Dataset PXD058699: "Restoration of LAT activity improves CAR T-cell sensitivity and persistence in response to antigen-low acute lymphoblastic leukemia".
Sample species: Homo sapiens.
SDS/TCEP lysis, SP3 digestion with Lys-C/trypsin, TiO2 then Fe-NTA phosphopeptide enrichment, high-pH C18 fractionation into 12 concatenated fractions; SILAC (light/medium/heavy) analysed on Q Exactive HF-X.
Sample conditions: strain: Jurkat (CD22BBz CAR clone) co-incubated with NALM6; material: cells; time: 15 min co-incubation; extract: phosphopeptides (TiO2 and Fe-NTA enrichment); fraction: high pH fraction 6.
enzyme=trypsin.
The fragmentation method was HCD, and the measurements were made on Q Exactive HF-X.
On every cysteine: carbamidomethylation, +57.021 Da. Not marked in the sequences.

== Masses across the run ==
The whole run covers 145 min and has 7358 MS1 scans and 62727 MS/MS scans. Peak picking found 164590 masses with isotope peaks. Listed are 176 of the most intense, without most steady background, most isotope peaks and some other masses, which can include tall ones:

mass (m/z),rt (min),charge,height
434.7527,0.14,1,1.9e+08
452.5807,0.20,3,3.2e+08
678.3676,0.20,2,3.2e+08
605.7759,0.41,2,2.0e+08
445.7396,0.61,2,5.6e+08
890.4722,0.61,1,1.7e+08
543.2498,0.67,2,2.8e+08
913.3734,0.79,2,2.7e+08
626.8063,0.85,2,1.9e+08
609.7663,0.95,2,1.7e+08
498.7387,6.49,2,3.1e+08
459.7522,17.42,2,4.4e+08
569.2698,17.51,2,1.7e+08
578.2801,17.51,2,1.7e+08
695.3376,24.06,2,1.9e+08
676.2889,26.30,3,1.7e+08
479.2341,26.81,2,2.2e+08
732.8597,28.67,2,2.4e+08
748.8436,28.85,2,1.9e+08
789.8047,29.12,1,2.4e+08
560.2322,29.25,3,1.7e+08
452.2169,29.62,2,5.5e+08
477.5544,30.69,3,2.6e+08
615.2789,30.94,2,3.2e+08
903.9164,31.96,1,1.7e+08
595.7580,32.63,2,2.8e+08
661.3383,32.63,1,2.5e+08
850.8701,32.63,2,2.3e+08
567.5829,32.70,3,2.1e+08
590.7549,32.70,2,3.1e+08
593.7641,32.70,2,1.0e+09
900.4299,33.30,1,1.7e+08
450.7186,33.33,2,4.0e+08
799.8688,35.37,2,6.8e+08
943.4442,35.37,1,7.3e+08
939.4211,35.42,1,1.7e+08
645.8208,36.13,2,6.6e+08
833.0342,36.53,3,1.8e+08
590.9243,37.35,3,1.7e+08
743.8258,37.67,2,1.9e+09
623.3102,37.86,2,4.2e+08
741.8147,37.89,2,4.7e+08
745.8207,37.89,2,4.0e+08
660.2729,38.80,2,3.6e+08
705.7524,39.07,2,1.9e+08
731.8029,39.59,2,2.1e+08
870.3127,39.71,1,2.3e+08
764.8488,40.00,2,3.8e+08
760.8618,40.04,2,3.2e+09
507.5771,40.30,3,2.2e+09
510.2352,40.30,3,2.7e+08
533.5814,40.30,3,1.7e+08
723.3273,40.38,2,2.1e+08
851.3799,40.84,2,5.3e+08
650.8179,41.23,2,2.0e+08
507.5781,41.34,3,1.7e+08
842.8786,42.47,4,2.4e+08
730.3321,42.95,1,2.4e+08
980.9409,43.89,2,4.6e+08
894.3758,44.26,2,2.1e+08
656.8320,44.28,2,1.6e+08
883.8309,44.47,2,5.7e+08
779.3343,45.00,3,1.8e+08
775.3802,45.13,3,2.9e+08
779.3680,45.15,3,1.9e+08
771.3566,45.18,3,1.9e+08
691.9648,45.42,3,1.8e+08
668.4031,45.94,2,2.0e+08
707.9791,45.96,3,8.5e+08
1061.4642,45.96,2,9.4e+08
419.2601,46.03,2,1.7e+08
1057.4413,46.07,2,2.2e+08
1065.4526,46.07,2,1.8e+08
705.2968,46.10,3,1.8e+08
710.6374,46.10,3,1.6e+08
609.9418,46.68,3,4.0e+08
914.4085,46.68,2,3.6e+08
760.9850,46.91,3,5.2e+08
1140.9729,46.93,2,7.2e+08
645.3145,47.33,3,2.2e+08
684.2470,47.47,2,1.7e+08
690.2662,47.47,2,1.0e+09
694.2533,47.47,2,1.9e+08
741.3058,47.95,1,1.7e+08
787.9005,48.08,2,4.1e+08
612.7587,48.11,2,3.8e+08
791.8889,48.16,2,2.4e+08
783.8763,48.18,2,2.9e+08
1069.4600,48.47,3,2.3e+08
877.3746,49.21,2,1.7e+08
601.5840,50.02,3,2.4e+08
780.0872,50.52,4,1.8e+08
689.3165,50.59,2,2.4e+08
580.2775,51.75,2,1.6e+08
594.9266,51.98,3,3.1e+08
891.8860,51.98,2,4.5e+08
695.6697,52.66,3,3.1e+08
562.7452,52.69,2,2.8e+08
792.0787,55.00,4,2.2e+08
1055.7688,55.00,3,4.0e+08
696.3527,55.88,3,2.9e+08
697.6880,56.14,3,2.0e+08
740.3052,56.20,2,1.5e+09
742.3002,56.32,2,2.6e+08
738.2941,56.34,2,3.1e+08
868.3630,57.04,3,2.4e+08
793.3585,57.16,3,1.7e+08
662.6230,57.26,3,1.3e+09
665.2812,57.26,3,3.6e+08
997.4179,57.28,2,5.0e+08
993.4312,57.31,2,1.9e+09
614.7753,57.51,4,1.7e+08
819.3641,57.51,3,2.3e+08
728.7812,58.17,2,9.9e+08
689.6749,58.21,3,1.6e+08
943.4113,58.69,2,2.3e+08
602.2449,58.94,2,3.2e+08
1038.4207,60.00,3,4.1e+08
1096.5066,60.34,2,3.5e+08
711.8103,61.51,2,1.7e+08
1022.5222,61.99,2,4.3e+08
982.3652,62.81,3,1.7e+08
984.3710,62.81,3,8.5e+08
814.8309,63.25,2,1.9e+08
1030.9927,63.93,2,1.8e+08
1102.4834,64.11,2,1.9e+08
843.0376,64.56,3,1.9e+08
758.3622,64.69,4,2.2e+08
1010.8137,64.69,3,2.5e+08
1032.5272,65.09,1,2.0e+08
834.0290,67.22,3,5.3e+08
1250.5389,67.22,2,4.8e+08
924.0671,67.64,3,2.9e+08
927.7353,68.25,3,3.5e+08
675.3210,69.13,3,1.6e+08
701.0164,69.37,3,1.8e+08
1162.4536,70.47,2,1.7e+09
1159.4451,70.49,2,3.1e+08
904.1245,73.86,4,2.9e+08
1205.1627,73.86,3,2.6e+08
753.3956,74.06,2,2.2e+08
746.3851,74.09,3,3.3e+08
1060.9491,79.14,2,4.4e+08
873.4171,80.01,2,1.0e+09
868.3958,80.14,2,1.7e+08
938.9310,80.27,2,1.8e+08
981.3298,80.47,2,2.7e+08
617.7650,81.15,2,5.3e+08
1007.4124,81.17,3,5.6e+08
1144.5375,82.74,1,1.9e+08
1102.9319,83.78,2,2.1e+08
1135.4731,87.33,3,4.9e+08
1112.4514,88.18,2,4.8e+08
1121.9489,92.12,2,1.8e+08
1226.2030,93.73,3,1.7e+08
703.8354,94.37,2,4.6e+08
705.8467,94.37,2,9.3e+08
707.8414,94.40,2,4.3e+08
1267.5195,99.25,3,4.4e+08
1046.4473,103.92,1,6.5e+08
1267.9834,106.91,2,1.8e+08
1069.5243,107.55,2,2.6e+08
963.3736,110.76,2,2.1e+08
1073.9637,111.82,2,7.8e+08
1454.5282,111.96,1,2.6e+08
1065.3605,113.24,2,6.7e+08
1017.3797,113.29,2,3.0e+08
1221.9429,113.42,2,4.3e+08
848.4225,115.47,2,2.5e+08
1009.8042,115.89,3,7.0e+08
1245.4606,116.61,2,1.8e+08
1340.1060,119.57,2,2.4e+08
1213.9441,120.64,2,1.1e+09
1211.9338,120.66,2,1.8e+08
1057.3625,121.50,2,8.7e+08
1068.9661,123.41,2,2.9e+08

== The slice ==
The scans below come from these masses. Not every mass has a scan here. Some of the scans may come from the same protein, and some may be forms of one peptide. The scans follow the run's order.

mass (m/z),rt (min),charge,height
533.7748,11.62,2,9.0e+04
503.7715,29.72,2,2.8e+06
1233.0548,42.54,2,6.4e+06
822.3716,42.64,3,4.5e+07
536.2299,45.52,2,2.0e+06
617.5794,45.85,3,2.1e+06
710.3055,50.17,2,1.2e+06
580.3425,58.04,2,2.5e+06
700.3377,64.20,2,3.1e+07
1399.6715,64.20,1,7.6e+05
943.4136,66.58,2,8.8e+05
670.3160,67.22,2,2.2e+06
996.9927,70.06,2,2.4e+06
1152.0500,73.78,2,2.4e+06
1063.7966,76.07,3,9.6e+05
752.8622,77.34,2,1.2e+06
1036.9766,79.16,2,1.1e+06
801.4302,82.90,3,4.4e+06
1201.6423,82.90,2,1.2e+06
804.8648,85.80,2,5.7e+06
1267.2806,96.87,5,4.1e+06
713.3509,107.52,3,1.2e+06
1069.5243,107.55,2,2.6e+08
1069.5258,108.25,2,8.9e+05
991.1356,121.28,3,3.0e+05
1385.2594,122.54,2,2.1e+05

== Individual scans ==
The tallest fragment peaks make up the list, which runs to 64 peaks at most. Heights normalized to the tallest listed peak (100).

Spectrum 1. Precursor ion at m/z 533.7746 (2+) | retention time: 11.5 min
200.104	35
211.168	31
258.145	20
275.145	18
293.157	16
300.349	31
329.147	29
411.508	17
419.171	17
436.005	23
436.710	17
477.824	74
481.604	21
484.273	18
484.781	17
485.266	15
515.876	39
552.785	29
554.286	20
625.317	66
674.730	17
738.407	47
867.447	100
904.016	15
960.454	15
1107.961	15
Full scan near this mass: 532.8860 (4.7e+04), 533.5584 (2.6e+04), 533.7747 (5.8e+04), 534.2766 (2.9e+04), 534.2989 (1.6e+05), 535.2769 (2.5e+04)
Identified fragments:
m/z 554.286: y4
m/z 625.317: y5 +A
m/z 738.407: y6 +I
m/z 867.447: y7 +E
m/z 200.104: b2 +AQ
m/z 329.147: b3 +E
Proposed peptides:
1. AQEIAMQNR[+6.0201], 0.99
From: Methylcrotonoyl-CoA carboxylase beta chain, mitochondrial (MCCC2, Q9HCC0)

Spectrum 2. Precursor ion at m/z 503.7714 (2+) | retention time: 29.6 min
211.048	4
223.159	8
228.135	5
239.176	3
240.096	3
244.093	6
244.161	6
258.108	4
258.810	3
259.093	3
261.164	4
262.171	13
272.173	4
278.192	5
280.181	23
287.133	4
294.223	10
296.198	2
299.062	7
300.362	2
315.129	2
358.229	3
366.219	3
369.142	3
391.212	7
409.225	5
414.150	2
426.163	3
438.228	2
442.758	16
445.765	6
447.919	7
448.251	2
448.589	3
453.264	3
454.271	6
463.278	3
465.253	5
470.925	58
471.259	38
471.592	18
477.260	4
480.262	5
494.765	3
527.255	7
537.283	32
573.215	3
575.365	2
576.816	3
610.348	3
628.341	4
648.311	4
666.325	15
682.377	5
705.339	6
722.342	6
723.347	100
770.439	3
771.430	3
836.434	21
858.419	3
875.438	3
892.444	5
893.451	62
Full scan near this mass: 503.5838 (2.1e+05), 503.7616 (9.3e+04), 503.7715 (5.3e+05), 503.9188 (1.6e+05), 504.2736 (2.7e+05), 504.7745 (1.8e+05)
Identified fragments:
m/z 280.181: y2 +EK[+4.0251]
m/z 409.225: y3 +E
m/z 480.262: y4 +A
m/z 537.283: y5 +G
m/z 666.325: y6 +E
m/z 723.347: y7 +G
m/z 836.434: y8 +L
m/z 893.451: y9 +G
m/z 262.171: y2-H2O
m/z 391.212: y3-H2O
m/z 648.311: y6-H2O
m/z 705.339: y7-H2O
m/z 875.438: y9-H2O
m/z 438.228: y9-H2O++
m/z 494.765: prec-H2O++
m/z 228.135: int(GLG)
m/z 240.096: int(EGA-H2O)
m/z 244.093: int(GEG)
m/z 258.108: int(EGA)
m/z 259.093: int(EE)
m/z 315.129: int(GEGA)
Proposed peptides:
1. LGLGEGAEEK[+4.0251], 0.99
From: Regulator of chromosome condensation (RCC1, P18754)

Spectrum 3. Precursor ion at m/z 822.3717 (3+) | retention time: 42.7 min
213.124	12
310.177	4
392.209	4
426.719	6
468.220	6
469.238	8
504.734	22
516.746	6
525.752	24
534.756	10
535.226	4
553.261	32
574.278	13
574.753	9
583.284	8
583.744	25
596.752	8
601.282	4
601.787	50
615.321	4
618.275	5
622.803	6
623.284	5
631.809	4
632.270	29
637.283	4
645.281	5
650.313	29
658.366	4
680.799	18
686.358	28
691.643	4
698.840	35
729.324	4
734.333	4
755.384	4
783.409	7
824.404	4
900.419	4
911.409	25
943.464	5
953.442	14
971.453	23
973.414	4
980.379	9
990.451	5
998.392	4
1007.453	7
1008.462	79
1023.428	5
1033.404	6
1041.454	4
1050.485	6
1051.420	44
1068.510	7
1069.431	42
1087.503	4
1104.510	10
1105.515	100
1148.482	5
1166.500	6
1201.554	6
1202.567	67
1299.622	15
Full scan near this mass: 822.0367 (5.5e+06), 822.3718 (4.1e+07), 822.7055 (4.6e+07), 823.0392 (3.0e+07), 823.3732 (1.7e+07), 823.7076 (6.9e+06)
Identified fragments:
m/z 469.238: y4
m/z 911.409: y8
m/z 1008.462: y9 +P
m/z 504.734: y9++
m/z 1105.515: y10 +P
m/z 553.261: y10++
m/z 1202.567: y11 +P
m/z 601.787: y11++
m/z 1299.622: y12 +P
m/z 650.313: y12++
m/z 698.840: y13++ +P
m/z 998.392: b8
m/z 1069.431: b9 +A
m/z 583.744: b10++ +P
m/z 632.270: b11++ +P
m/z 680.799: b12++ +P
m/z 729.324: b13++ +P
m/z 990.451: y9-H2O
m/z 1087.503: y10-H2O
m/z 900.419: b8-H3PO4
m/z 980.379: b8-H2O
m/z 971.453: b9-H3PO4
m/z 1051.420: b9-H2O
m/z 1068.510: b10-H3PO4
m/z 1148.482: b10-H2O
m/z 534.756: b10-H3PO4++
m/z 583.284: b11-H3PO4++
m/z 631.809: b12-H3PO4++
m/z 615.321: int(PPR[+6.0201]EE)
m/z 637.283: int(PPPTED)
m/z 686.358: int(PPR[+6.0201]EEA)
Proposed peptides:
1. ESS[+79.9663]PPR[+6.0201]EEAPPPPPPTEDSCAK[+4.0251], 0.65
2. ES[+79.9663]SPPR[+6.0201]EEAPPPPPPTEDSCAK[+4.0251], 0.25
From: DNA-binding protein SATB2 (SATB2, Q9UPW6)

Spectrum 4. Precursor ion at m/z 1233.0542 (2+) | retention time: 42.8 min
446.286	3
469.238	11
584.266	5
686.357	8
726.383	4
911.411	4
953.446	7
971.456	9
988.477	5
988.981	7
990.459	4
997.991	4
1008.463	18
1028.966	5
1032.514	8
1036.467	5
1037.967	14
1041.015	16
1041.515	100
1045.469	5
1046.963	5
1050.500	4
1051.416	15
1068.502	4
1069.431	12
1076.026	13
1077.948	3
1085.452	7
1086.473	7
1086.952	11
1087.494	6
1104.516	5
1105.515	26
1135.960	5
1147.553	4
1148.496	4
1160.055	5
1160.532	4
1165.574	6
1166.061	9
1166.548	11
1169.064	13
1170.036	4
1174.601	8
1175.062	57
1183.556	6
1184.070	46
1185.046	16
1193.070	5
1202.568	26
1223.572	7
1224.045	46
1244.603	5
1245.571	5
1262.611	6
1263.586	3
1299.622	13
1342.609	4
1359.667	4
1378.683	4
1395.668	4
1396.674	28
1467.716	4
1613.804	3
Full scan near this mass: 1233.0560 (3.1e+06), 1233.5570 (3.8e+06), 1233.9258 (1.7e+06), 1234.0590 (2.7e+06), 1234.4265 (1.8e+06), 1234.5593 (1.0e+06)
Identified fragments:
m/z 469.238: y4
m/z 584.266: y5 +D
m/z 911.411: y8 +PTE
m/z 1008.463: y9 +P
m/z 1105.515: y10 +P
m/z 1202.568: y11 +P
m/z 1299.622: y12 +P
m/z 1396.674: y13 +P
m/z 1467.716: y14 +A
m/z 1041.515: y19++
m/z 1069.431: b9
m/z 990.459: y9-H2O
m/z 1032.514: y19-H2O++
m/z 1076.026: y20-H3PO4++
m/z 971.456: b9-H3PO4
m/z 1051.416: b9-H2O
m/z 1068.502: b10-H3PO4
m/z 1262.611: b12-H3PO4
m/z 1359.667: b13-H3PO4
m/z 1184.070: prec-H3PO4++
m/z 1224.045: prec-H2O++
m/z 686.357: int(PPR[+6.0201]EEA)
Proposed peptides:
1. ESS[+79.9663]PPR[+6.0201]EEAPPPPPPTEDSCAK[+4.0251], 0.95
From: DNA-binding protein SATB2 (SATB2, Q9UPW6)

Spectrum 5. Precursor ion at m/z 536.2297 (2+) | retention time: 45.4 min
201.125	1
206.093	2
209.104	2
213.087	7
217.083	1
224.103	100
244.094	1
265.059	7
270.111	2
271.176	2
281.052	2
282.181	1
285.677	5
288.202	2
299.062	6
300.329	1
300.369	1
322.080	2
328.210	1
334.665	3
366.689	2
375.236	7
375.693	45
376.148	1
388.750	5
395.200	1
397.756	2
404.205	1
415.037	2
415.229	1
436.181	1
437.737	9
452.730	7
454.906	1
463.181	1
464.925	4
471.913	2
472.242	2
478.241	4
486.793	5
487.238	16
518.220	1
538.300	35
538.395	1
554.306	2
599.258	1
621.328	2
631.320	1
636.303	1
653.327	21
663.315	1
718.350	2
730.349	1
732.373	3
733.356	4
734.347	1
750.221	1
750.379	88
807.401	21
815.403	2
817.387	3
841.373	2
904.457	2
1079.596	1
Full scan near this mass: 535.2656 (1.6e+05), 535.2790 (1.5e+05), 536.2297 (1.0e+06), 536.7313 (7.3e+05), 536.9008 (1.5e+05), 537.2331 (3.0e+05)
Identified fragments:
m/z 288.202: y2 +LR
m/z 375.236: y3 +S
m/z 538.300: y4 +Y
m/z 653.327: y5 +D
m/z 750.379: y6 +P
m/z 375.693: y6++
m/z 807.401: y7 +G
m/z 404.205: y7++
m/z 904.457: y8 +P
m/z 452.730: y8++
m/z 265.059: b2 +S[+79.9663]P
m/z 322.080: b3 +G
m/z 271.176: y2-NH3
m/z 636.303: y5-NH3
m/z 732.373: y6-H2O
m/z 733.356: y6-NH3
m/z 366.689: y6-H2O++
m/z 395.200: y7-H2O++
m/z 224.103: b3-H3PO4
m/z 436.181: b5-H3PO4
m/z 487.238: prec-H3PO4++
m/z 201.125: int(SL)
m/z 213.087: int(PD)
m/z 270.111: int(GPD)
m/z 376.148: int(PDY)
m/z 463.181: int(PDYS)
Proposed peptides:
1. S[+79.9663]PGPDYSLR, 0.99
From: Zinc finger protein Gfi-1 (GFI1, Q99684)

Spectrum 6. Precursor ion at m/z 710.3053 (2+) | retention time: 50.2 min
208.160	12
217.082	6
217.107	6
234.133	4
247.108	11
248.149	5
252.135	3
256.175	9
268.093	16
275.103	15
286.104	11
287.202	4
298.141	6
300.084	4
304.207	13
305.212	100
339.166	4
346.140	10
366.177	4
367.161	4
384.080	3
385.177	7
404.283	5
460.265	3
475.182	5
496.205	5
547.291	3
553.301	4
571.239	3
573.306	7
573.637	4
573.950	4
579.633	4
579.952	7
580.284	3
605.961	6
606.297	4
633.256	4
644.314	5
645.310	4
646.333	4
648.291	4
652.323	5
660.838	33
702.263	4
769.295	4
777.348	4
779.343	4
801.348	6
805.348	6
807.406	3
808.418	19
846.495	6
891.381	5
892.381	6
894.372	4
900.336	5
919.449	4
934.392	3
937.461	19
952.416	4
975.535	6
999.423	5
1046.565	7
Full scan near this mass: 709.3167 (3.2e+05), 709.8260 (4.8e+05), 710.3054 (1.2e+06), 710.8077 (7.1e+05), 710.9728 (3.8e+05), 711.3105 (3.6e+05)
Identified fragments:
m/z 208.160: y2 +GK[+4.0251]
m/z 305.212: y3 +P
m/z 404.283: y4 +V
m/z 808.418: y8
m/z 937.461: y9 +E
m/z 217.082: b2 +DT
m/z 384.080: b3 +S[+79.9663]
m/z 287.202: y3-H2O
m/z 919.449: y9-H2O
m/z 286.104: b3-H3PO4
m/z 385.177: b4-H3PO4
m/z 571.239: b6-H3PO4
Proposed peptides:
1. DTS[+79.9663]VEGSEMVPGK[+4.0251], 0.90
2. DT[+79.9663]SVEGSEMVPGK[+4.0251], 0.05
From: Regulator of chromosome condensation (RCC1, P18754)

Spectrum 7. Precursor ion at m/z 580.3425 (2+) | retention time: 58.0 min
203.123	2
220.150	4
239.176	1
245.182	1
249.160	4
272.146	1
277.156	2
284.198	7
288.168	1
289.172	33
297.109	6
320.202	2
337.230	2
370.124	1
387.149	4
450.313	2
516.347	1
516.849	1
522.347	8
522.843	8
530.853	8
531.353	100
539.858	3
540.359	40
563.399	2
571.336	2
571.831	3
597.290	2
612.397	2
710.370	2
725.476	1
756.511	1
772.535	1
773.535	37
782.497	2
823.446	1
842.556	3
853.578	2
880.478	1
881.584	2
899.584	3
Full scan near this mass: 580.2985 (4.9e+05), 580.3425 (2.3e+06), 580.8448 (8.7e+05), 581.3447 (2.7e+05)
Identified fragments:
m/z 337.230: y3 +GVR[+6.0201]
m/z 450.313: y4 +I
m/z 563.399: y5 +L
m/z 773.535: y7 +PL
m/z 220.150: b2 +R[+6.0201]G
m/z 387.149: b3 +S[+79.9663]
m/z 597.290: b5 +PL
m/z 710.370: b6 +L
m/z 823.446: b7 +I
m/z 880.478: b8 +G
m/z 320.202: y3-NH3
m/z 756.511: y7-NH3
m/z 842.556: y8-H3PO4
m/z 899.584: y9-H3PO4
m/z 203.123: b2-NH3
m/z 289.172: b3-H3PO4
m/z 370.124: b3-NH3
m/z 612.397: b6-H3PO4
m/z 725.476: b7-H3PO4
m/z 782.497: b8-H3PO4
m/z 531.353: prec-H3PO4++
m/z 571.336: prec-H2O++
m/z 571.831: prec-NH3++
m/z 284.198: int(LIG)
Proposed peptides:
1. R[+6.0201]GS[+79.9663]PLLIGVR[+6.0201], 0.99
From: Glutamine--fructose-6-phosphate aminotransferase [isomerizing] 1 (GFPT1, Q06210) (or a close relative)

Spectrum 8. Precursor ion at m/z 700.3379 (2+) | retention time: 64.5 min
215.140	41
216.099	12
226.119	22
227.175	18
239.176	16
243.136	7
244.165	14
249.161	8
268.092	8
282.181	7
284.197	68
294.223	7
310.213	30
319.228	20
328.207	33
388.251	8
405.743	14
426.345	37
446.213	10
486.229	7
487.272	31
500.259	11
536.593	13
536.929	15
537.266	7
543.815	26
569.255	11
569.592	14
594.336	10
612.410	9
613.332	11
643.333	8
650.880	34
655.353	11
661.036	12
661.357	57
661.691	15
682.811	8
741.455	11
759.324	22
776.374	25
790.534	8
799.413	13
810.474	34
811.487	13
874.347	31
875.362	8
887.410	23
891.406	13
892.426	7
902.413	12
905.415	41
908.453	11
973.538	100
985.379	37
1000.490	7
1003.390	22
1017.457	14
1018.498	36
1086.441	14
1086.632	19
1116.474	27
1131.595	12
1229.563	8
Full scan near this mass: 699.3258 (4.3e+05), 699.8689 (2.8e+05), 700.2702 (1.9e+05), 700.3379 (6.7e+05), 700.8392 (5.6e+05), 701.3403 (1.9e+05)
Identified fragments:
m/z 319.228: y3 +PAK[+4.0251]
m/z 486.229: y4 +S[+79.9663]
m/z 759.324: y7 +GSE
m/z 874.347: y8 +D
m/z 1003.390: y9 +E
m/z 1116.474: y10 +L
m/z 1229.563: y11 +L
m/z 284.197: b3 +GIL
m/z 388.251: y4-H3PO4
m/z 661.357: y7-H3PO4
m/z 776.374: y8-H3PO4
m/z 905.415: y9-H3PO4
m/z 985.379: y9-H2O
m/z 1018.498: y10-H3PO4
m/z 1131.595: y11-H3PO4
Proposed peptides:
1. GILLEDGSES[+79.9663]PAK[+4.0251], 0.98
From: Retinoblastoma-like protein 2 (RBL2, Q08999)

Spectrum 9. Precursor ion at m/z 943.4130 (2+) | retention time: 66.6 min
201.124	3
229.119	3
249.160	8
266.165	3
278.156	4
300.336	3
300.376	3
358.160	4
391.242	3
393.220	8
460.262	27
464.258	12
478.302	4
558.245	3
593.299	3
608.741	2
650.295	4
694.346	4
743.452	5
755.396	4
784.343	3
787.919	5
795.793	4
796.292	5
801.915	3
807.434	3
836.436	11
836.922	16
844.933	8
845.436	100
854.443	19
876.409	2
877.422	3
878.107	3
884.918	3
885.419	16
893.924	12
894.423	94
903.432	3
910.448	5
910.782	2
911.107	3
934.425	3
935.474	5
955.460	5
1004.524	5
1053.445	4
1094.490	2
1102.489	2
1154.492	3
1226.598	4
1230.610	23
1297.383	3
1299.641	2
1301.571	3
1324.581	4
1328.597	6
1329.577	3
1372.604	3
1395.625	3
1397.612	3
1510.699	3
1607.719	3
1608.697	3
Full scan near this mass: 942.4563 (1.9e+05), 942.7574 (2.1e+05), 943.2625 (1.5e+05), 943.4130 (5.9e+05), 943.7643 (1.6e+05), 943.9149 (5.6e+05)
Identified fragments:
m/z 393.220: y3 +PDR[+6.0201]
m/z 464.258: y4 +A
m/z 593.299: y5 +E
m/z 694.346: y6 +T
m/z 807.434: y7 +L
m/z 935.474: y8 +Q
m/z 1102.489: y9 +S[+79.9663]
m/z 1328.597: y11 +PE
m/z 1608.697: y13 +LS[+79.9663]
m/z 278.156: b2 +DR[+6.0201]
m/z 391.242: b3 +L
m/z 558.245: b4 +S[+79.9663]
m/z 784.343: b6 +PE
m/z 1004.524: y9-H3PO4
m/z 1230.610: y11-H3PO4
m/z 1397.612: y12-H3PO4
m/z 1510.699: y13-H3PO4
m/z 836.922: y14-H3PO4++
m/z 460.262: b4-H3PO4
m/z 1094.490: b9-H3PO4
m/z 1324.581: b11-H3PO4
m/z 1395.625: b12-H3PO4
m/z 1607.719: b14-H3PO4
m/z 894.423: prec-H3PO4++
Proposed peptides:
1. DR[+6.0201]LS[+79.9663]PES[+79.9663]QLTEAPDR[+6.0201], 0.99
From: Zinc finger protein Gfi-1 (GFI1, Q99684)

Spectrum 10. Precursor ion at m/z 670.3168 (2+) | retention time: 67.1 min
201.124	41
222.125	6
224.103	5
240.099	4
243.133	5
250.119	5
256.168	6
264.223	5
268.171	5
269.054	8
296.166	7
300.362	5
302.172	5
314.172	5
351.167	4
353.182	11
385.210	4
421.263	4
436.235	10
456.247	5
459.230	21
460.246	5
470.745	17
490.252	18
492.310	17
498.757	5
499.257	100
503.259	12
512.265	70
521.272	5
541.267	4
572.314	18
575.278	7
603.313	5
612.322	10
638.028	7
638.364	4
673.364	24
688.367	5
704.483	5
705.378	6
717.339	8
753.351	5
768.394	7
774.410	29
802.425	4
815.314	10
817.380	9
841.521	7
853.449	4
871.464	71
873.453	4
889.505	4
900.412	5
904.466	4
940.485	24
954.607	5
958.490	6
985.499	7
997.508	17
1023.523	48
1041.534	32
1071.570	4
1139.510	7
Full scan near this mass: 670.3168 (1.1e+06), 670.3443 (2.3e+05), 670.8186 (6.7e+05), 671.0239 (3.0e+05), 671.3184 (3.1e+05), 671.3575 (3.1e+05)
Identified fragments:
m/z 296.166: y2 +DR[+6.0201]
m/z 459.230: y3 +Y
m/z 572.314: y4 +L
m/z 673.364: y5 +T
m/z 774.410: y6 +T
m/z 871.464: y7 +P
m/z 436.235: y7++
m/z 1139.510: y9 +TS[+79.9663]
m/z 201.124: b2 +SI
m/z 302.172: b3 +T
m/z 853.449: y7-H2O
m/z 940.485: y8-H3PO4
m/z 470.745: y8-H3PO4++
m/z 1041.534: y9-H3PO4
m/z 521.272: y9-H3PO4++
Proposed peptides:
1. SITS[+79.9663]PTTLYDR[+6.0201], 0.99
From: Retinoblastoma-like protein 2 (RBL2, Q08999)

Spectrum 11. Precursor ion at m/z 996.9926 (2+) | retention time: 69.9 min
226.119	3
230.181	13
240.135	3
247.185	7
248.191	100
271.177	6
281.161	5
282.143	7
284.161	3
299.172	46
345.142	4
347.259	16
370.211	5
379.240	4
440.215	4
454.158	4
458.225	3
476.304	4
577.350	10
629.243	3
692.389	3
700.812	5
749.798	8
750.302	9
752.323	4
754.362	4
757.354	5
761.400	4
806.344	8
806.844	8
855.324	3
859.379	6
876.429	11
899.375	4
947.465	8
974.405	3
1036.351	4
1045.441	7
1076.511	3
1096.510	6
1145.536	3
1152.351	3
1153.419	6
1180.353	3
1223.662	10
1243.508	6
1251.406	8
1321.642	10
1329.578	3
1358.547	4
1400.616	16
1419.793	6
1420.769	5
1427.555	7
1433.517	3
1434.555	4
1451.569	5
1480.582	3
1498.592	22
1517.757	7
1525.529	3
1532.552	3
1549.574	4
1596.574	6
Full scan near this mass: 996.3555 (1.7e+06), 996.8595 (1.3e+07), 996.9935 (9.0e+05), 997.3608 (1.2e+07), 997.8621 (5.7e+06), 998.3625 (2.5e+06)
Identified fragments:
m/z 379.240: y3 +PTR[+6.0201]
m/z 754.362: y6 +PPT[+79.9663]
m/z 1096.510: y10
m/z 1321.642: y12 +PQ
m/z 1517.757: y14 +PV
m/z 1223.662: y12-H3PO4
m/z 1419.793: y14-H3PO4
m/z 345.142: b4-H2O
m/z 458.225: b5-H2O
Proposed peptides:
1. SSSTLPVPQPSSAPPT[+79.9663]PTR[+6.0201], 0.40
2. SSSTLPVPQPSS[+79.9663]APPTPTR[+6.0201], 0.10
From: Retinoblastoma-like protein 2 (RBL2, Q08999), if the peptide is right

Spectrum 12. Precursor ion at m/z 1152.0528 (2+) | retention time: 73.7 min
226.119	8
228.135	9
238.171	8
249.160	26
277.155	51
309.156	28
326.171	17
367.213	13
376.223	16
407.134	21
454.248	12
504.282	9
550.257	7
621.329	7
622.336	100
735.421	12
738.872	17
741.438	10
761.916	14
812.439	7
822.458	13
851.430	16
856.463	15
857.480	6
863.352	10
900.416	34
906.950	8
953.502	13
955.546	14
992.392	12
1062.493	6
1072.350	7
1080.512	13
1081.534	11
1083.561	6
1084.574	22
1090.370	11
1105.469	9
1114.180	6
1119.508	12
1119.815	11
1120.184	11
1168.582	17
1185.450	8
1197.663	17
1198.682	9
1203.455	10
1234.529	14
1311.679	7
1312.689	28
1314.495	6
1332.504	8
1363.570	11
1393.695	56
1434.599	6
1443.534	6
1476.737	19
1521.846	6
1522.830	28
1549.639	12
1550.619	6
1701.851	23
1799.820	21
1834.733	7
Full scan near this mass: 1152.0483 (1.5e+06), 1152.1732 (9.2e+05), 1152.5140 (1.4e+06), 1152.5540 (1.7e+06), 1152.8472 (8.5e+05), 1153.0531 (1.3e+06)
Identified fragments:
m/z 367.213: y3 +SEK[+4.0251]
m/z 454.248: y4 +S
m/z 622.336: y6 +PA
m/z 735.421: y7 +L
m/z 822.458: y8 +S
m/z 953.502: y9 +M
m/z 1168.582: y11 +SQ
m/z 1393.695: y13 +PQ
m/z 1799.820: y16 +PQT[+79.9663]
m/z 900.416: y16++
m/z 277.155: b2 +IY
m/z 376.223: b3 +V
m/z 504.282: b4 +Q
m/z 1476.737: y14-H3PO4
m/z 738.872: y14-H3PO4++
m/z 1701.851: y16-H3PO4
m/z 851.430: y16-H3PO4++
m/z 812.439: b7-H3PO4
m/z 249.160: a2
m/z 226.119: int(QP)
m/z 228.135: int(VQ)
m/z 407.134: int(PQT[+79.9663])
Proposed peptides:
1. IYVQPQT[+79.9663]PQSQMSLPASSEK[+4.0251], 0.99
From: BRCA2-interacting transcriptional repressor EMSY (EMSY, Q7Z589)

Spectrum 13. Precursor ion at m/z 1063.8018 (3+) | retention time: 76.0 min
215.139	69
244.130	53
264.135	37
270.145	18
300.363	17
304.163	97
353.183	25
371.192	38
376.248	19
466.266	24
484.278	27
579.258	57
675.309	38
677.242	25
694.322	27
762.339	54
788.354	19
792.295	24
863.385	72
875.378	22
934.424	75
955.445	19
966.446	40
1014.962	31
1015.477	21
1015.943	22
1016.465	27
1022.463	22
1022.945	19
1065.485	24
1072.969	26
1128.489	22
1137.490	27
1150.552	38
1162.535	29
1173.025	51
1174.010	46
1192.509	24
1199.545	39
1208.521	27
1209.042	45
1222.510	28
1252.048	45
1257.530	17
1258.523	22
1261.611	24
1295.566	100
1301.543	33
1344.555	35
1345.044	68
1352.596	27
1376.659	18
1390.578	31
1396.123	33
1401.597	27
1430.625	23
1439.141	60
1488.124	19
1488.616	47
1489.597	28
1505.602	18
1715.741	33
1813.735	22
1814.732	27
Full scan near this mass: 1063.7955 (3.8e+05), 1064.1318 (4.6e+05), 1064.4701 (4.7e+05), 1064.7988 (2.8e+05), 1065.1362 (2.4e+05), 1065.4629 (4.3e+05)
Identified fragments:
m/z 304.163: y2 +ER
m/z 675.309: y6
m/z 762.339: y7 +S
m/z 863.385: y8 +T
m/z 934.424: y9 +A
m/z 1192.509: y11 +EE
m/z 1813.735: y16
m/z 1257.530: y23++
m/z 1344.555: y25++ +SS
m/z 1488.124: y28++ +SSL
m/z 215.139: b2 +TL
m/z 1376.659: b14
m/z 1128.489: b21++
m/z 1390.578: y13-H3PO4
m/z 1505.602: y14-H3PO4
m/z 1715.741: y16-H3PO4
m/z 1022.463: y19-H3PO4++
m/z 1072.969: y20-H3PO4++
m/z 1137.490: y21-H3PO4++
m/z 1173.025: y22-H3PO4++
m/z 1208.521: y23-H3PO4++
m/z 1252.048: y24-H3PO4++
m/z 1295.566: y25-H3PO4++
m/z 1439.141: y28-H3PO4++
m/z 371.192: b4-H2O
m/z 484.278: b5-H2O
m/z 1014.962: b20-H3PO4++
m/z 1209.042: b24-H3PO4++
m/z 1488.616: y28++ 13C
m/z 1814.732: y16 13C
Proposed peptides:
1. TLSSLSSAAETGRDPLDS[+79.9663]EEEATSGAQDER, 0.99
From: Cilia- and flagella-associated protein 410 (CFAP410, O43822)

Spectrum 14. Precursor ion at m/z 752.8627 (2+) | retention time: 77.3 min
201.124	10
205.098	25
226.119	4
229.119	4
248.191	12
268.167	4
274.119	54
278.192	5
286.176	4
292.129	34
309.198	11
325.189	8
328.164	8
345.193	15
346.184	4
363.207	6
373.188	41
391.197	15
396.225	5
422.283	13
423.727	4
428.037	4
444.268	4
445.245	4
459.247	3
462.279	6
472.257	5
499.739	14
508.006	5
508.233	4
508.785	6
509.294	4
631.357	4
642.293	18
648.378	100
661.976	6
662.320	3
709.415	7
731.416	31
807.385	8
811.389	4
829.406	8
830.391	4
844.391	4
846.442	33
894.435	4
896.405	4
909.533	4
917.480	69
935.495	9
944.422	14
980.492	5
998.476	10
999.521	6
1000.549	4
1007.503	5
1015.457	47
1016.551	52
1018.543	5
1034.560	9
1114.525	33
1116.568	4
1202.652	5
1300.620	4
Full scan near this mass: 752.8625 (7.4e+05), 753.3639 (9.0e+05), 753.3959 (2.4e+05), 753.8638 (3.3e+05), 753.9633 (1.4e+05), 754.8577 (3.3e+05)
Identified fragments:
m/z 309.198: y2 +QR[+6.0201]
m/z 422.283: y3 +L
m/z 648.378: y5 +PE
m/z 944.422: y7 +DT[+79.9663]
m/z 1015.457: y8 +A
m/z 508.233: y8++
m/z 1114.525: y9 +V
m/z 1300.620: y11 +SV
m/z 205.098: b2 +GF
m/z 292.129: b3 +S
m/z 391.197: b4 +V
m/z 631.357: y5-NH3
m/z 731.416: y6-H3PO4
m/z 811.389: y6-H2O
m/z 846.442: y7-H3PO4
m/z 423.727: y7-H3PO4++
m/z 917.480: y8-H3PO4
m/z 459.247: y8-H3PO4++
m/z 1016.551: y9-H3PO4
m/z 1202.652: y11-H3PO4
m/z 274.119: b3-H2O
m/z 373.188: b4-H2O
m/z 472.257: b5-H2O
m/z 268.167: int(SVV-H2O)
m/z 286.176: int(SVV)
Proposed peptides:
1. GFSVVADT[+79.9663]PELQR[+6.0201], 0.99
From: LIM and SH3 domain protein 1 (LASP1, Q14847)

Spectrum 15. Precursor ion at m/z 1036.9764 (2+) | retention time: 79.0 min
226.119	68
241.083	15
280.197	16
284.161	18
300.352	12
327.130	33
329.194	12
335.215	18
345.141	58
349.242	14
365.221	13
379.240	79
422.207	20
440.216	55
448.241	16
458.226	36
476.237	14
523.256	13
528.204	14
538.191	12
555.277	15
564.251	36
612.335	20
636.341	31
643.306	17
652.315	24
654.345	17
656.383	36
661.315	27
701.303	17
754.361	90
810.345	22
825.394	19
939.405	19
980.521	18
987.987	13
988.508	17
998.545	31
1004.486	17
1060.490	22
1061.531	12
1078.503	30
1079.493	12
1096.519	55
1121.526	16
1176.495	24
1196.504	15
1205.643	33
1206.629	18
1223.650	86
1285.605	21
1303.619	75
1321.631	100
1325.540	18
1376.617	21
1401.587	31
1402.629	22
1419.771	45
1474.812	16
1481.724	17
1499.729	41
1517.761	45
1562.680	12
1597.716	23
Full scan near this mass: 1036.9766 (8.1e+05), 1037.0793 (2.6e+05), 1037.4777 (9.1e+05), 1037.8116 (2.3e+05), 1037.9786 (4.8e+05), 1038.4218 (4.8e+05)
Identified fragments:
m/z 379.240: y3 +PTR[+6.0201]
m/z 754.361: y6 +PPT[+79.9663]
m/z 825.394: y7 +A
m/z 1096.519: y10 +PSS
m/z 1321.631: y12 +PQ
m/z 661.315: y12++
m/z 1517.761: y14 +PV
m/z 656.383: y6-H3PO4
m/z 998.545: y10-H3PO4
m/z 1078.503: y10-H2O
m/z 1079.493: y10-NH3
m/z 1223.650: y12-H3PO4
m/z 1303.619: y12-H2O
m/z 612.335: y12-H3PO4++
m/z 652.315: y12-H2O++
m/z 1419.771: y14-H3PO4
m/z 1499.729: y14-H2O
m/z 345.141: b4-H3PO4
m/z 458.226: b5-H3PO4
m/z 538.191: b5-H2O
m/z 555.277: b6-H3PO4
m/z 654.345: b7-H3PO4
m/z 987.987: prec-H3PO4++
m/z 226.119: int(PQ)
m/z 440.216: int(PSSAP)
Proposed peptides:
1. SSS[+79.9663]TLPVPQPSSAPPT[+79.9663]PTR[+6.0201], 0.35
2. S[+79.9663]SSTLPVPQPSSAPPT[+79.9663]PTR[+6.0201], 0.35
3. SS[+79.9663]STLPVPQPSSAPPT[+79.9663]PTR[+6.0201], 0.10
4. SSST[+79.9663]LPVPQPSSAPPT[+79.9663]PTR[+6.0201], 0.05
From: Retinoblastoma-like protein 2 (RBL2, Q08999)

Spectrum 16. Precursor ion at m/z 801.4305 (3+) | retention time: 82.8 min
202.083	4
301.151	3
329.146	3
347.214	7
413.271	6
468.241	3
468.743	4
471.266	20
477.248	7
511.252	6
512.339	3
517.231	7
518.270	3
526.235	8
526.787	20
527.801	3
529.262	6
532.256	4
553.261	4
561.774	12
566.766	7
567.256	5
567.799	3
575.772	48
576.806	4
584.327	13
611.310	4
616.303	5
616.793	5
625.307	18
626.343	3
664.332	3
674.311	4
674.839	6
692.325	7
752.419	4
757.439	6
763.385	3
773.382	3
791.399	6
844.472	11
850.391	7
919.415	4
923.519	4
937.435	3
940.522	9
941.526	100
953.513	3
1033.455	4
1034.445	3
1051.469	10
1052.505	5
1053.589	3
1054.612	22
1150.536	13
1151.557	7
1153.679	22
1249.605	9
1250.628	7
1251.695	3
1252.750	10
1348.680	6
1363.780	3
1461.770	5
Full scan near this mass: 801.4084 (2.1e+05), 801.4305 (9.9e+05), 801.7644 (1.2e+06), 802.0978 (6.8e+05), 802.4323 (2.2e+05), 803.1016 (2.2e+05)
Identified fragments:
m/z 413.271: y3 +YVK[+4.0251]
m/z 512.339: y4 +V
m/z 757.439: y7 +GST
m/z 844.472: y8 +S
m/z 941.526: y9 +P
m/z 471.266: y9++
m/z 1054.612: y10 +L
m/z 1153.679: y11 +V
m/z 1252.750: y12 +V
m/z 347.214: b3 +SPR[+6.0201]
m/z 850.391: b8
m/z 937.435: b9 +S
m/z 1051.469: b10 +N
m/z 526.235: b10++
m/z 1150.536: b11 +V
m/z 575.772: b11++
m/z 1249.605: b12 +V
m/z 625.307: b12++
m/z 1348.680: b13 +V
m/z 674.839: b13++
m/z 1461.770: b14 +L
m/z 923.519: y9-H2O
m/z 584.327: b6-H3PO4
m/z 752.419: b8-H3PO4
m/z 919.415: b9-H2O
m/z 1033.455: b10-H2O
m/z 1034.445: b10-NH3
m/z 477.248: b10-H3PO4++
m/z 517.231: b10-H2O++
m/z 526.787: b11-H3PO4++
m/z 566.766: b11-H2O++
m/z 567.256: b11-NH3++
m/z 616.303: b12-H2O++
m/z 616.793: b12-NH3++
m/z 1363.780: b14-H3PO4
m/z 202.083: int(SN)
m/z 301.151: int(SNV)
m/z 329.146: int(PSGS)
m/z 529.262: int(PSGSTV)
m/z 692.325: int(PR[+6.0201]PAS[+79.9663]P)
Proposed peptides:
1. SPR[+6.0201]PAS[+79.9663]PASNVVVLPSGSTVYVK[+4.0251], 0.98
From: BRCA2-interacting transcriptional repressor EMSY (EMSY, Q7Z589)

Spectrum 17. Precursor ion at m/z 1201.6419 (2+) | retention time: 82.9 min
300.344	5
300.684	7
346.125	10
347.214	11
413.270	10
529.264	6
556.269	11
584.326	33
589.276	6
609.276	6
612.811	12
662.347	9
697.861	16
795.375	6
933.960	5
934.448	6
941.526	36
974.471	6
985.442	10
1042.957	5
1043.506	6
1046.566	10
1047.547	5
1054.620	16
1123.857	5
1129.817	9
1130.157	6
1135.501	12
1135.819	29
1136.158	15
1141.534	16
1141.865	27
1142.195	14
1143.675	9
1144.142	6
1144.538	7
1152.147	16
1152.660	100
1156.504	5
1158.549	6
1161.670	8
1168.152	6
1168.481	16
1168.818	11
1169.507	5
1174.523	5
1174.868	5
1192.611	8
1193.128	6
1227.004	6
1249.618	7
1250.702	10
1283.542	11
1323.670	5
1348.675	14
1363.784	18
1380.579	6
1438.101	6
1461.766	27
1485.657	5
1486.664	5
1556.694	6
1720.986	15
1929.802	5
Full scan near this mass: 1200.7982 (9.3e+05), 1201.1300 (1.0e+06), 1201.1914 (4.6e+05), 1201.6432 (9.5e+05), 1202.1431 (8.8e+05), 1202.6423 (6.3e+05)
Same neutral mass as scan 16, at another charge and at about the same time. Shared peaks include that scan's b3, b12, b13, b14, y3, y9 and y10.
Identified fragments:
m/z 413.270: y3 +YVK[+4.0251]
m/z 941.526: y9
m/z 1054.620: y10 +L
m/z 1720.986: y17
m/z 347.214: b3 +SPR[+6.0201]
m/z 1249.618: b12
m/z 1348.675: b13 +V
m/z 1461.766: b14 +L
m/z 584.326: b6-H3PO4
m/z 1250.702: b13-H3PO4
m/z 1363.784: b14-H3PO4
m/z 1152.660: prec-H3PO4++
m/z 1193.128: prec-NH3++
m/z 529.264: int(PSGSTV)
Proposed peptides:
1. SPR[+6.0201]PAS[+79.9663]PASNVVVLPSGSTVYVK[+4.0251], 0.65
2. S[+79.9663]PR[+6.0201]PASPASNVVVLPSGSTVYVK[+4.0251], 0.20
From: BRCA2-interacting transcriptional repressor EMSY (EMSY, Q7Z589)

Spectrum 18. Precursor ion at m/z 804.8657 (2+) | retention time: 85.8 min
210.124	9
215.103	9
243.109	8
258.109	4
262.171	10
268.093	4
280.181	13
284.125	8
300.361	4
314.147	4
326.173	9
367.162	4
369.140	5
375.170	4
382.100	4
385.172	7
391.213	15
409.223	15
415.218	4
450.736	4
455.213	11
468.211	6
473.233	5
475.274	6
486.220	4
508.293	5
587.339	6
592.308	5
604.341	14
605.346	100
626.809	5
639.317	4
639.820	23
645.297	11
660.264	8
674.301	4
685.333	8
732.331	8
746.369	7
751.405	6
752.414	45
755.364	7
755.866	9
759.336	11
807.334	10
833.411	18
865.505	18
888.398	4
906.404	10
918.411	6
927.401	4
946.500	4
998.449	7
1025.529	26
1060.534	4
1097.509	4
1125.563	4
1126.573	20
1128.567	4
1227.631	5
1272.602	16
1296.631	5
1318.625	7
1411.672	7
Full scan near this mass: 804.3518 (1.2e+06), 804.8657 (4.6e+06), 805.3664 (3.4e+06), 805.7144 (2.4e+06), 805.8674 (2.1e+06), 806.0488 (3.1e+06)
Identified fragments:
m/z 280.181: y2 +EK[+4.0251]
m/z 409.223: y3 +E
m/z 508.293: y4 +V
m/z 605.346: y5 +P
m/z 752.414: y6 +F
m/z 865.505: y7 +L
m/z 1025.529: y8 +C
m/z 1126.573: y9 +T
m/z 1227.631: y10 +T
m/z 215.103: b2 +VD
m/z 382.100: b3 +S[+79.9663]
m/z 262.171: y2-H2O
m/z 391.213: y3-H2O
m/z 587.339: y5-H2O
m/z 1411.672: y12-H3PO4
m/z 284.125: b3-H3PO4
m/z 385.172: b4-H3PO4
m/z 486.220: b5-H3PO4
m/z 759.336: b7-H3PO4
m/z 906.404: b8-H3PO4
m/z 326.173: int(PVE)
m/z 375.170: int(TCL)
m/z 455.213: int(PVEE)
Proposed peptides:
1. VDS[+79.9663]TTCLFPVEEK[+4.0251], 0.99
From: Glutamine--fructose-6-phosphate aminotransferase [isomerizing] 1 (GFPT1, Q06210)

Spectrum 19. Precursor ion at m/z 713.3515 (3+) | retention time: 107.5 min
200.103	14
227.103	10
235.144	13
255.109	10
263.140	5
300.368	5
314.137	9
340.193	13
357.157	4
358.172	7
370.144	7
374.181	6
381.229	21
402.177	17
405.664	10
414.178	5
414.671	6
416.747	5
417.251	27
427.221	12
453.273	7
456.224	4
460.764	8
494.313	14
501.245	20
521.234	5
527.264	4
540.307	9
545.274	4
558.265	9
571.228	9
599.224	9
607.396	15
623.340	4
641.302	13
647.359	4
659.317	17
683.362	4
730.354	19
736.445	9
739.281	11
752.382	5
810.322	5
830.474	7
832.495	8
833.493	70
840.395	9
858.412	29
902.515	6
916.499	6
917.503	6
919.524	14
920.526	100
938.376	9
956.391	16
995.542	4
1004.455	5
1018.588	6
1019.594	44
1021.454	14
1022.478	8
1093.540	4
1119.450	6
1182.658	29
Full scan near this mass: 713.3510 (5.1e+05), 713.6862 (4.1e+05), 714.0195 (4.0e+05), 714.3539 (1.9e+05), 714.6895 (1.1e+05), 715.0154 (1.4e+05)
Identified fragments:
m/z 381.229: y3 +TEK[+4.0251]
m/z 494.313: y4 +L
m/z 607.396: y5 +L
m/z 736.445: y6 +E
m/z 833.493: y7 +P
m/z 417.251: y7++
m/z 920.526: y8 +S
m/z 460.764: y8++
m/z 1019.594: y9 +V
m/z 1182.658: y10 +Y
m/z 599.224: b5
m/z 956.391: b9
m/z 1119.450: b10 +Y
m/z 902.515: y8-H2O
m/z 255.109: b3-H3PO4
m/z 402.177: b4-H3PO4
m/z 501.245: b5-H3PO4
m/z 558.265: b6-H3PO4
m/z 659.317: b7-H3PO4
m/z 739.281: b7-H2O
m/z 730.354: b8-H3PO4
m/z 810.322: b8-H2O
m/z 858.412: b9-H3PO4
m/z 938.376: b9-H2O
m/z 571.228: a5
m/z 200.103: int(AQ)
m/z 227.103: int(PE)
m/z 235.144: int(YV-CO)
m/z 263.140: int(YV)
m/z 314.137: int(SPE)
m/z 358.172: int(GTAQ)
m/z 427.221: int(SPEL)
m/z 453.273: int(PELL)
m/z 683.362: int(PELLTE)
Proposed peptides:
1. ANS[+79.9663]FVGTAQYVSPELLTEK[+4.0251], 0.99
From: 3-phosphoinositide-dependent protein kinase 1 (PDPK1, O15530) (or a close relative)

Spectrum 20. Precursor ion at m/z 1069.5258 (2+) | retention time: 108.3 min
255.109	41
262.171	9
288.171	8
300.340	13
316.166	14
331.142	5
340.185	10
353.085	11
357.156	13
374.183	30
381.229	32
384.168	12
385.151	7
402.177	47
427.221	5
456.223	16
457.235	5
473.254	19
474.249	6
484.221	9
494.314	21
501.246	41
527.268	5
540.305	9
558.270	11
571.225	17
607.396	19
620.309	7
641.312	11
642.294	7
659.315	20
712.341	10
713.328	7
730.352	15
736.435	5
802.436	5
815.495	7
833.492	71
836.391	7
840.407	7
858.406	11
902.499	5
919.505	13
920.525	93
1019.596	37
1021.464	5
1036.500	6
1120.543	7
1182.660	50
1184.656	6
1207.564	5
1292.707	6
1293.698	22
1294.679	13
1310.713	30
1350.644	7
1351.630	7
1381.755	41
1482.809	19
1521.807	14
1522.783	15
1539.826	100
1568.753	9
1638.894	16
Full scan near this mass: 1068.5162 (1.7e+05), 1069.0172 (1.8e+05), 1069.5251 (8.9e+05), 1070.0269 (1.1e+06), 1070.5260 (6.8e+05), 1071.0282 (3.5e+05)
The same neutral mass as scan 19, in a different charge state. Shared peaks include scan 19's y3, y4, y5, y6, y7, y8, y9 and y10.
Identified fragments:
m/z 381.229: y3 +TEK[+4.0251]
m/z 494.314: y4 +L
m/z 607.396: y5 +L
m/z 736.435: y6 +E
m/z 833.492: y7 +P
m/z 920.525: y8 +S
m/z 1019.596: y9 +V
m/z 1182.660: y10 +Y
m/z 1310.713: y11 +Q
m/z 1381.755: y12 +A
m/z 1482.809: y13 +T
m/z 1539.826: y14 +G
m/z 1638.894: y15 +V
m/z 353.085: b3 +ANS[+79.9663]
m/z 262.171: y2-H2O
m/z 1292.707: y11-H2O
m/z 1293.698: y11-NH3
m/z 1521.807: y14-H2O
m/z 255.109: b3-H3PO4
m/z 402.177: b4-H3PO4
m/z 501.246: b5-H3PO4
m/z 558.270: b6-H3PO4
m/z 659.315: b7-H3PO4
m/z 730.352: b8-H3PO4
m/z 858.406: b9-H3PO4
m/z 1120.543: b11-H3PO4
m/z 340.185: int(PEL)
m/z 427.221: int(SPEL)
Proposed peptides:
1. ANS[+79.9663]FVGTAQYVSPELLTEK[+4.0251], 0.99
From: 3-phosphoinositide-dependent protein kinase 1 (PDPK1, O15530) (or a close relative)

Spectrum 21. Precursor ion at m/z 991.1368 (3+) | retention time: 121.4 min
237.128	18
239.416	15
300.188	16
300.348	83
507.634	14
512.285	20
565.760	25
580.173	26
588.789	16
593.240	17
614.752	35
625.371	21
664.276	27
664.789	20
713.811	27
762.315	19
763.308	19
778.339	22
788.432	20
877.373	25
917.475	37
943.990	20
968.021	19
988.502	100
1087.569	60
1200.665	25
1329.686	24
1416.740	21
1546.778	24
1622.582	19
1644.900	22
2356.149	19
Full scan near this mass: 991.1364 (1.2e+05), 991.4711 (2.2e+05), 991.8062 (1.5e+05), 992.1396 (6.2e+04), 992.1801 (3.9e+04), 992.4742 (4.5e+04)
Identified fragments:
m/z 512.285: y4
m/z 625.371: y5 +I
m/z 788.432: y6 +Y
m/z 917.475: y7 +E
m/z 988.502: y8 +A
m/z 1087.569: y9 +V
m/z 1200.665: y10 +L
m/z 1329.686: y11 +E
m/z 1416.740: y12 +S
m/z 300.188: b2 +R[+6.0201]H
m/z 614.752: b10++
m/z 664.276: b11++ +V
m/z 713.811: b12++ +V
m/z 778.339: b13++ +E
m/z 762.315: b6-H3PO4
m/z 565.760: b10-H3PO4++
m/z 877.373: b15-H2O++
Proposed peptides:
1. R[+6.0201]HS[+79.9663]PES[+79.9663]PSIAVVESELVAEYITTER[+6.0201], 0.90
2. R[+6.0201]HS[+79.9663]PESPS[+79.9663]IAVVESELVAEYITTER[+6.0201], 0.05
From: BRCA2-interacting transcriptional repressor EMSY (EMSY, Q7Z589)

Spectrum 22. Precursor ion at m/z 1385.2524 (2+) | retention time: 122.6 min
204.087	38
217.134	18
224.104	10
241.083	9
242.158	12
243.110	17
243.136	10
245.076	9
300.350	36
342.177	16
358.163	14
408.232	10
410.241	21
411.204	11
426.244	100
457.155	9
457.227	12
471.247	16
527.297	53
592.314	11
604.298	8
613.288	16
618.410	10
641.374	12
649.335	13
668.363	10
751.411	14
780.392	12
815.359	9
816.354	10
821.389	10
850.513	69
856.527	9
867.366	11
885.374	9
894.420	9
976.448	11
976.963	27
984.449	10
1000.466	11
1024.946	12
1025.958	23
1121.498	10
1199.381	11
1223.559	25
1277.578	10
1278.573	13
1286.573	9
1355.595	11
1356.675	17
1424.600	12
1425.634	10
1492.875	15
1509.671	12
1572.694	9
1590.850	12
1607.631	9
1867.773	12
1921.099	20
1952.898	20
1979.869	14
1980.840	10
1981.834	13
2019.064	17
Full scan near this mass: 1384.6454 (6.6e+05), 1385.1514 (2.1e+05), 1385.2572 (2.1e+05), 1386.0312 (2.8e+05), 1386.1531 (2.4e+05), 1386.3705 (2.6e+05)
Identified fragments:
m/z 618.410: y5
m/z 1590.850: y14
m/z 2019.064: y18
m/z 243.110: b2 +NQ
m/z 342.177: b3 +V
m/z 751.411: b7
m/z 1492.875: y14-H3PO4
m/z 1921.099: y18-H3PO4
Proposed peptides:
1. NQVPALQPIMSPGLLSPQLS[+79.9663]PQLVR[+6.0201], 0.30
2. NQVPALQPIMSPGLLS[+79.9663]PQLSPQLVR[+6.0201], 0.10
From: DNA-binding protein SATB2 (SATB2, Q9UPW6), if the peptide is right

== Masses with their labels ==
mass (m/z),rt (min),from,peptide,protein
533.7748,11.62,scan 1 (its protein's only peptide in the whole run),AQEIAMQNR[+6.0201],MCCC2 (rests on one peptide)
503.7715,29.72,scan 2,LGLGEGAEEK[+4.0251],RCC1
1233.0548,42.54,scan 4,ESS[+79.9663]PPR[+6.0201]EEAPPPPPPTEDSCAK[+4.0251],SATB2
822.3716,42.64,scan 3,ESS[+79.9663]PPR[+6.0201]EEAPPPPPPTEDSCAK[+4.0251] (site uncertain),SATB2
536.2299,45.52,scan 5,S[+79.9663]PGPDYSLR,GFI1
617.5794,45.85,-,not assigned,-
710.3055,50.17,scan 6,DTS[+79.9663]VEGSEMVPGK[+4.0251] (site uncertain),RCC1
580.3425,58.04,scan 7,R[+6.0201]GS[+79.9663]PLLIGVR[+6.0201],GFPT1 (or a close relative)
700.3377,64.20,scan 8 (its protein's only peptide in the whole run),GILLEDGSES[+79.9663]PAK[+4.0251],RBL2 (rests on one peptide)
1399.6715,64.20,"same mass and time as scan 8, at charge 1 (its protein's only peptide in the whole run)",GILLEDGSES[+79.9663]PAK[+4.0251],RBL2 (rests on one peptide)
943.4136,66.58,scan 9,DR[+6.0201]LS[+79.9663]PES[+79.9663]QLTEAPDR[+6.0201],GFI1
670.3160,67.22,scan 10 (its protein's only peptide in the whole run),SITS[+79.9663]PTTLYDR[+6.0201],RBL2 (rests on one peptide)
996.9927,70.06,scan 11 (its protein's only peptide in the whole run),SSSTLPVPQPSSAPPT[+79.9663]PTR[+6.0201] (only a guess),"RBL2, if the peptide is right (rests on one peptide)"
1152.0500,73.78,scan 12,IYVQPQT[+79.9663]PQSQMSLPASSEK[+4.0251],EMSY
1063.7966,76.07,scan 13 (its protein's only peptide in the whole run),TLSSLSSAAETGRDPLDS[+79.9663]EEEATSGAQDER,CFAP410 (rests on one peptide)
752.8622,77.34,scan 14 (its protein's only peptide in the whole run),GFSVVADT[+79.9663]PELQR[+6.0201],LASP1 (rests on one peptide)
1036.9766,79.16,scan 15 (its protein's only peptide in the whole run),SSS[+79.9663]TLPVPQPSSAPPT[+79.9663]PTR[+6.0201] (site uncertain),RBL2 (rests on one peptide)
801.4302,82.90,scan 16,SPR[+6.0201]PAS[+79.9663]PASNVVVLPSGSTVYVK[+4.0251],EMSY
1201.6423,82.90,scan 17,SPR[+6.0201]PAS[+79.9663]PASNVVVLPSGSTVYVK[+4.0251] (site uncertain),EMSY
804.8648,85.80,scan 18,VDS[+79.9663]TTCLFPVEEK[+4.0251],GFPT1
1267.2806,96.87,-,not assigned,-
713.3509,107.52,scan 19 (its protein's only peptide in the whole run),ANS[+79.9663]FVGTAQYVSPELLTEK[+4.0251],PDPK1 (or a close relative) (rests on one peptide)
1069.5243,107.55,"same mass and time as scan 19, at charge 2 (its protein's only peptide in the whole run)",ANS[+79.9663]FVGTAQYVSPELLTEK[+4.0251],PDPK1 (or a close relative) (rests on one peptide)
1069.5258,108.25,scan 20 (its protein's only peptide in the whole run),ANS[+79.9663]FVGTAQYVSPELLTEK[+4.0251],PDPK1 (or a close relative) (rests on one peptide)
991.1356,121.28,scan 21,R[+6.0201]HS[+79.9663]PES[+79.9663]PSIAVVESELVAEYITTER[+6.0201] (site uncertain),EMSY
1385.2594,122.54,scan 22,NQVPALQPIMSPGLLSPQLS[+79.9663]PQLVR[+6.0201] (only a guess),"SATB2, if the peptide is right"

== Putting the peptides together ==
- Scans 2 and 6: 2 peptides of Regulator of chromosome condensation (RCC1, P18754). These scans cover residues 102-114 and 326-335 of its 421 residues.
- Scans 5 and 9: 2 peptides of Zinc finger protein Gfi-1 (GFI1, Q99684). These scans cover residues 20-28 and 53-67 of its 422 residues.
- Scans 7 and 18: 2 peptides of Glutamine--fructose-6-phosphate aminotransferase [isomerizing] 1 (GFPT1, Q06210). These scans cover residues 203-212 and 259-271 of its 699 residues. 1 of the peptides could also come from a close relative.
- Scans 8, 10 and 15: 3 peptides of Retinoblastoma-like protein 2 (RBL2, Q08999). These scans cover residues 659-669, 971-989 and 1103-1115 of its 1139 residues. Scan 11 may belong here too.
- Scans 12, 16, 17 and 21: 3 peptides of BRCA2-interacting transcriptional repressor EMSY (EMSY, Q7Z589). These scans cover residues 168-190, 816-840 and 1067-1086 of its 1322 residues.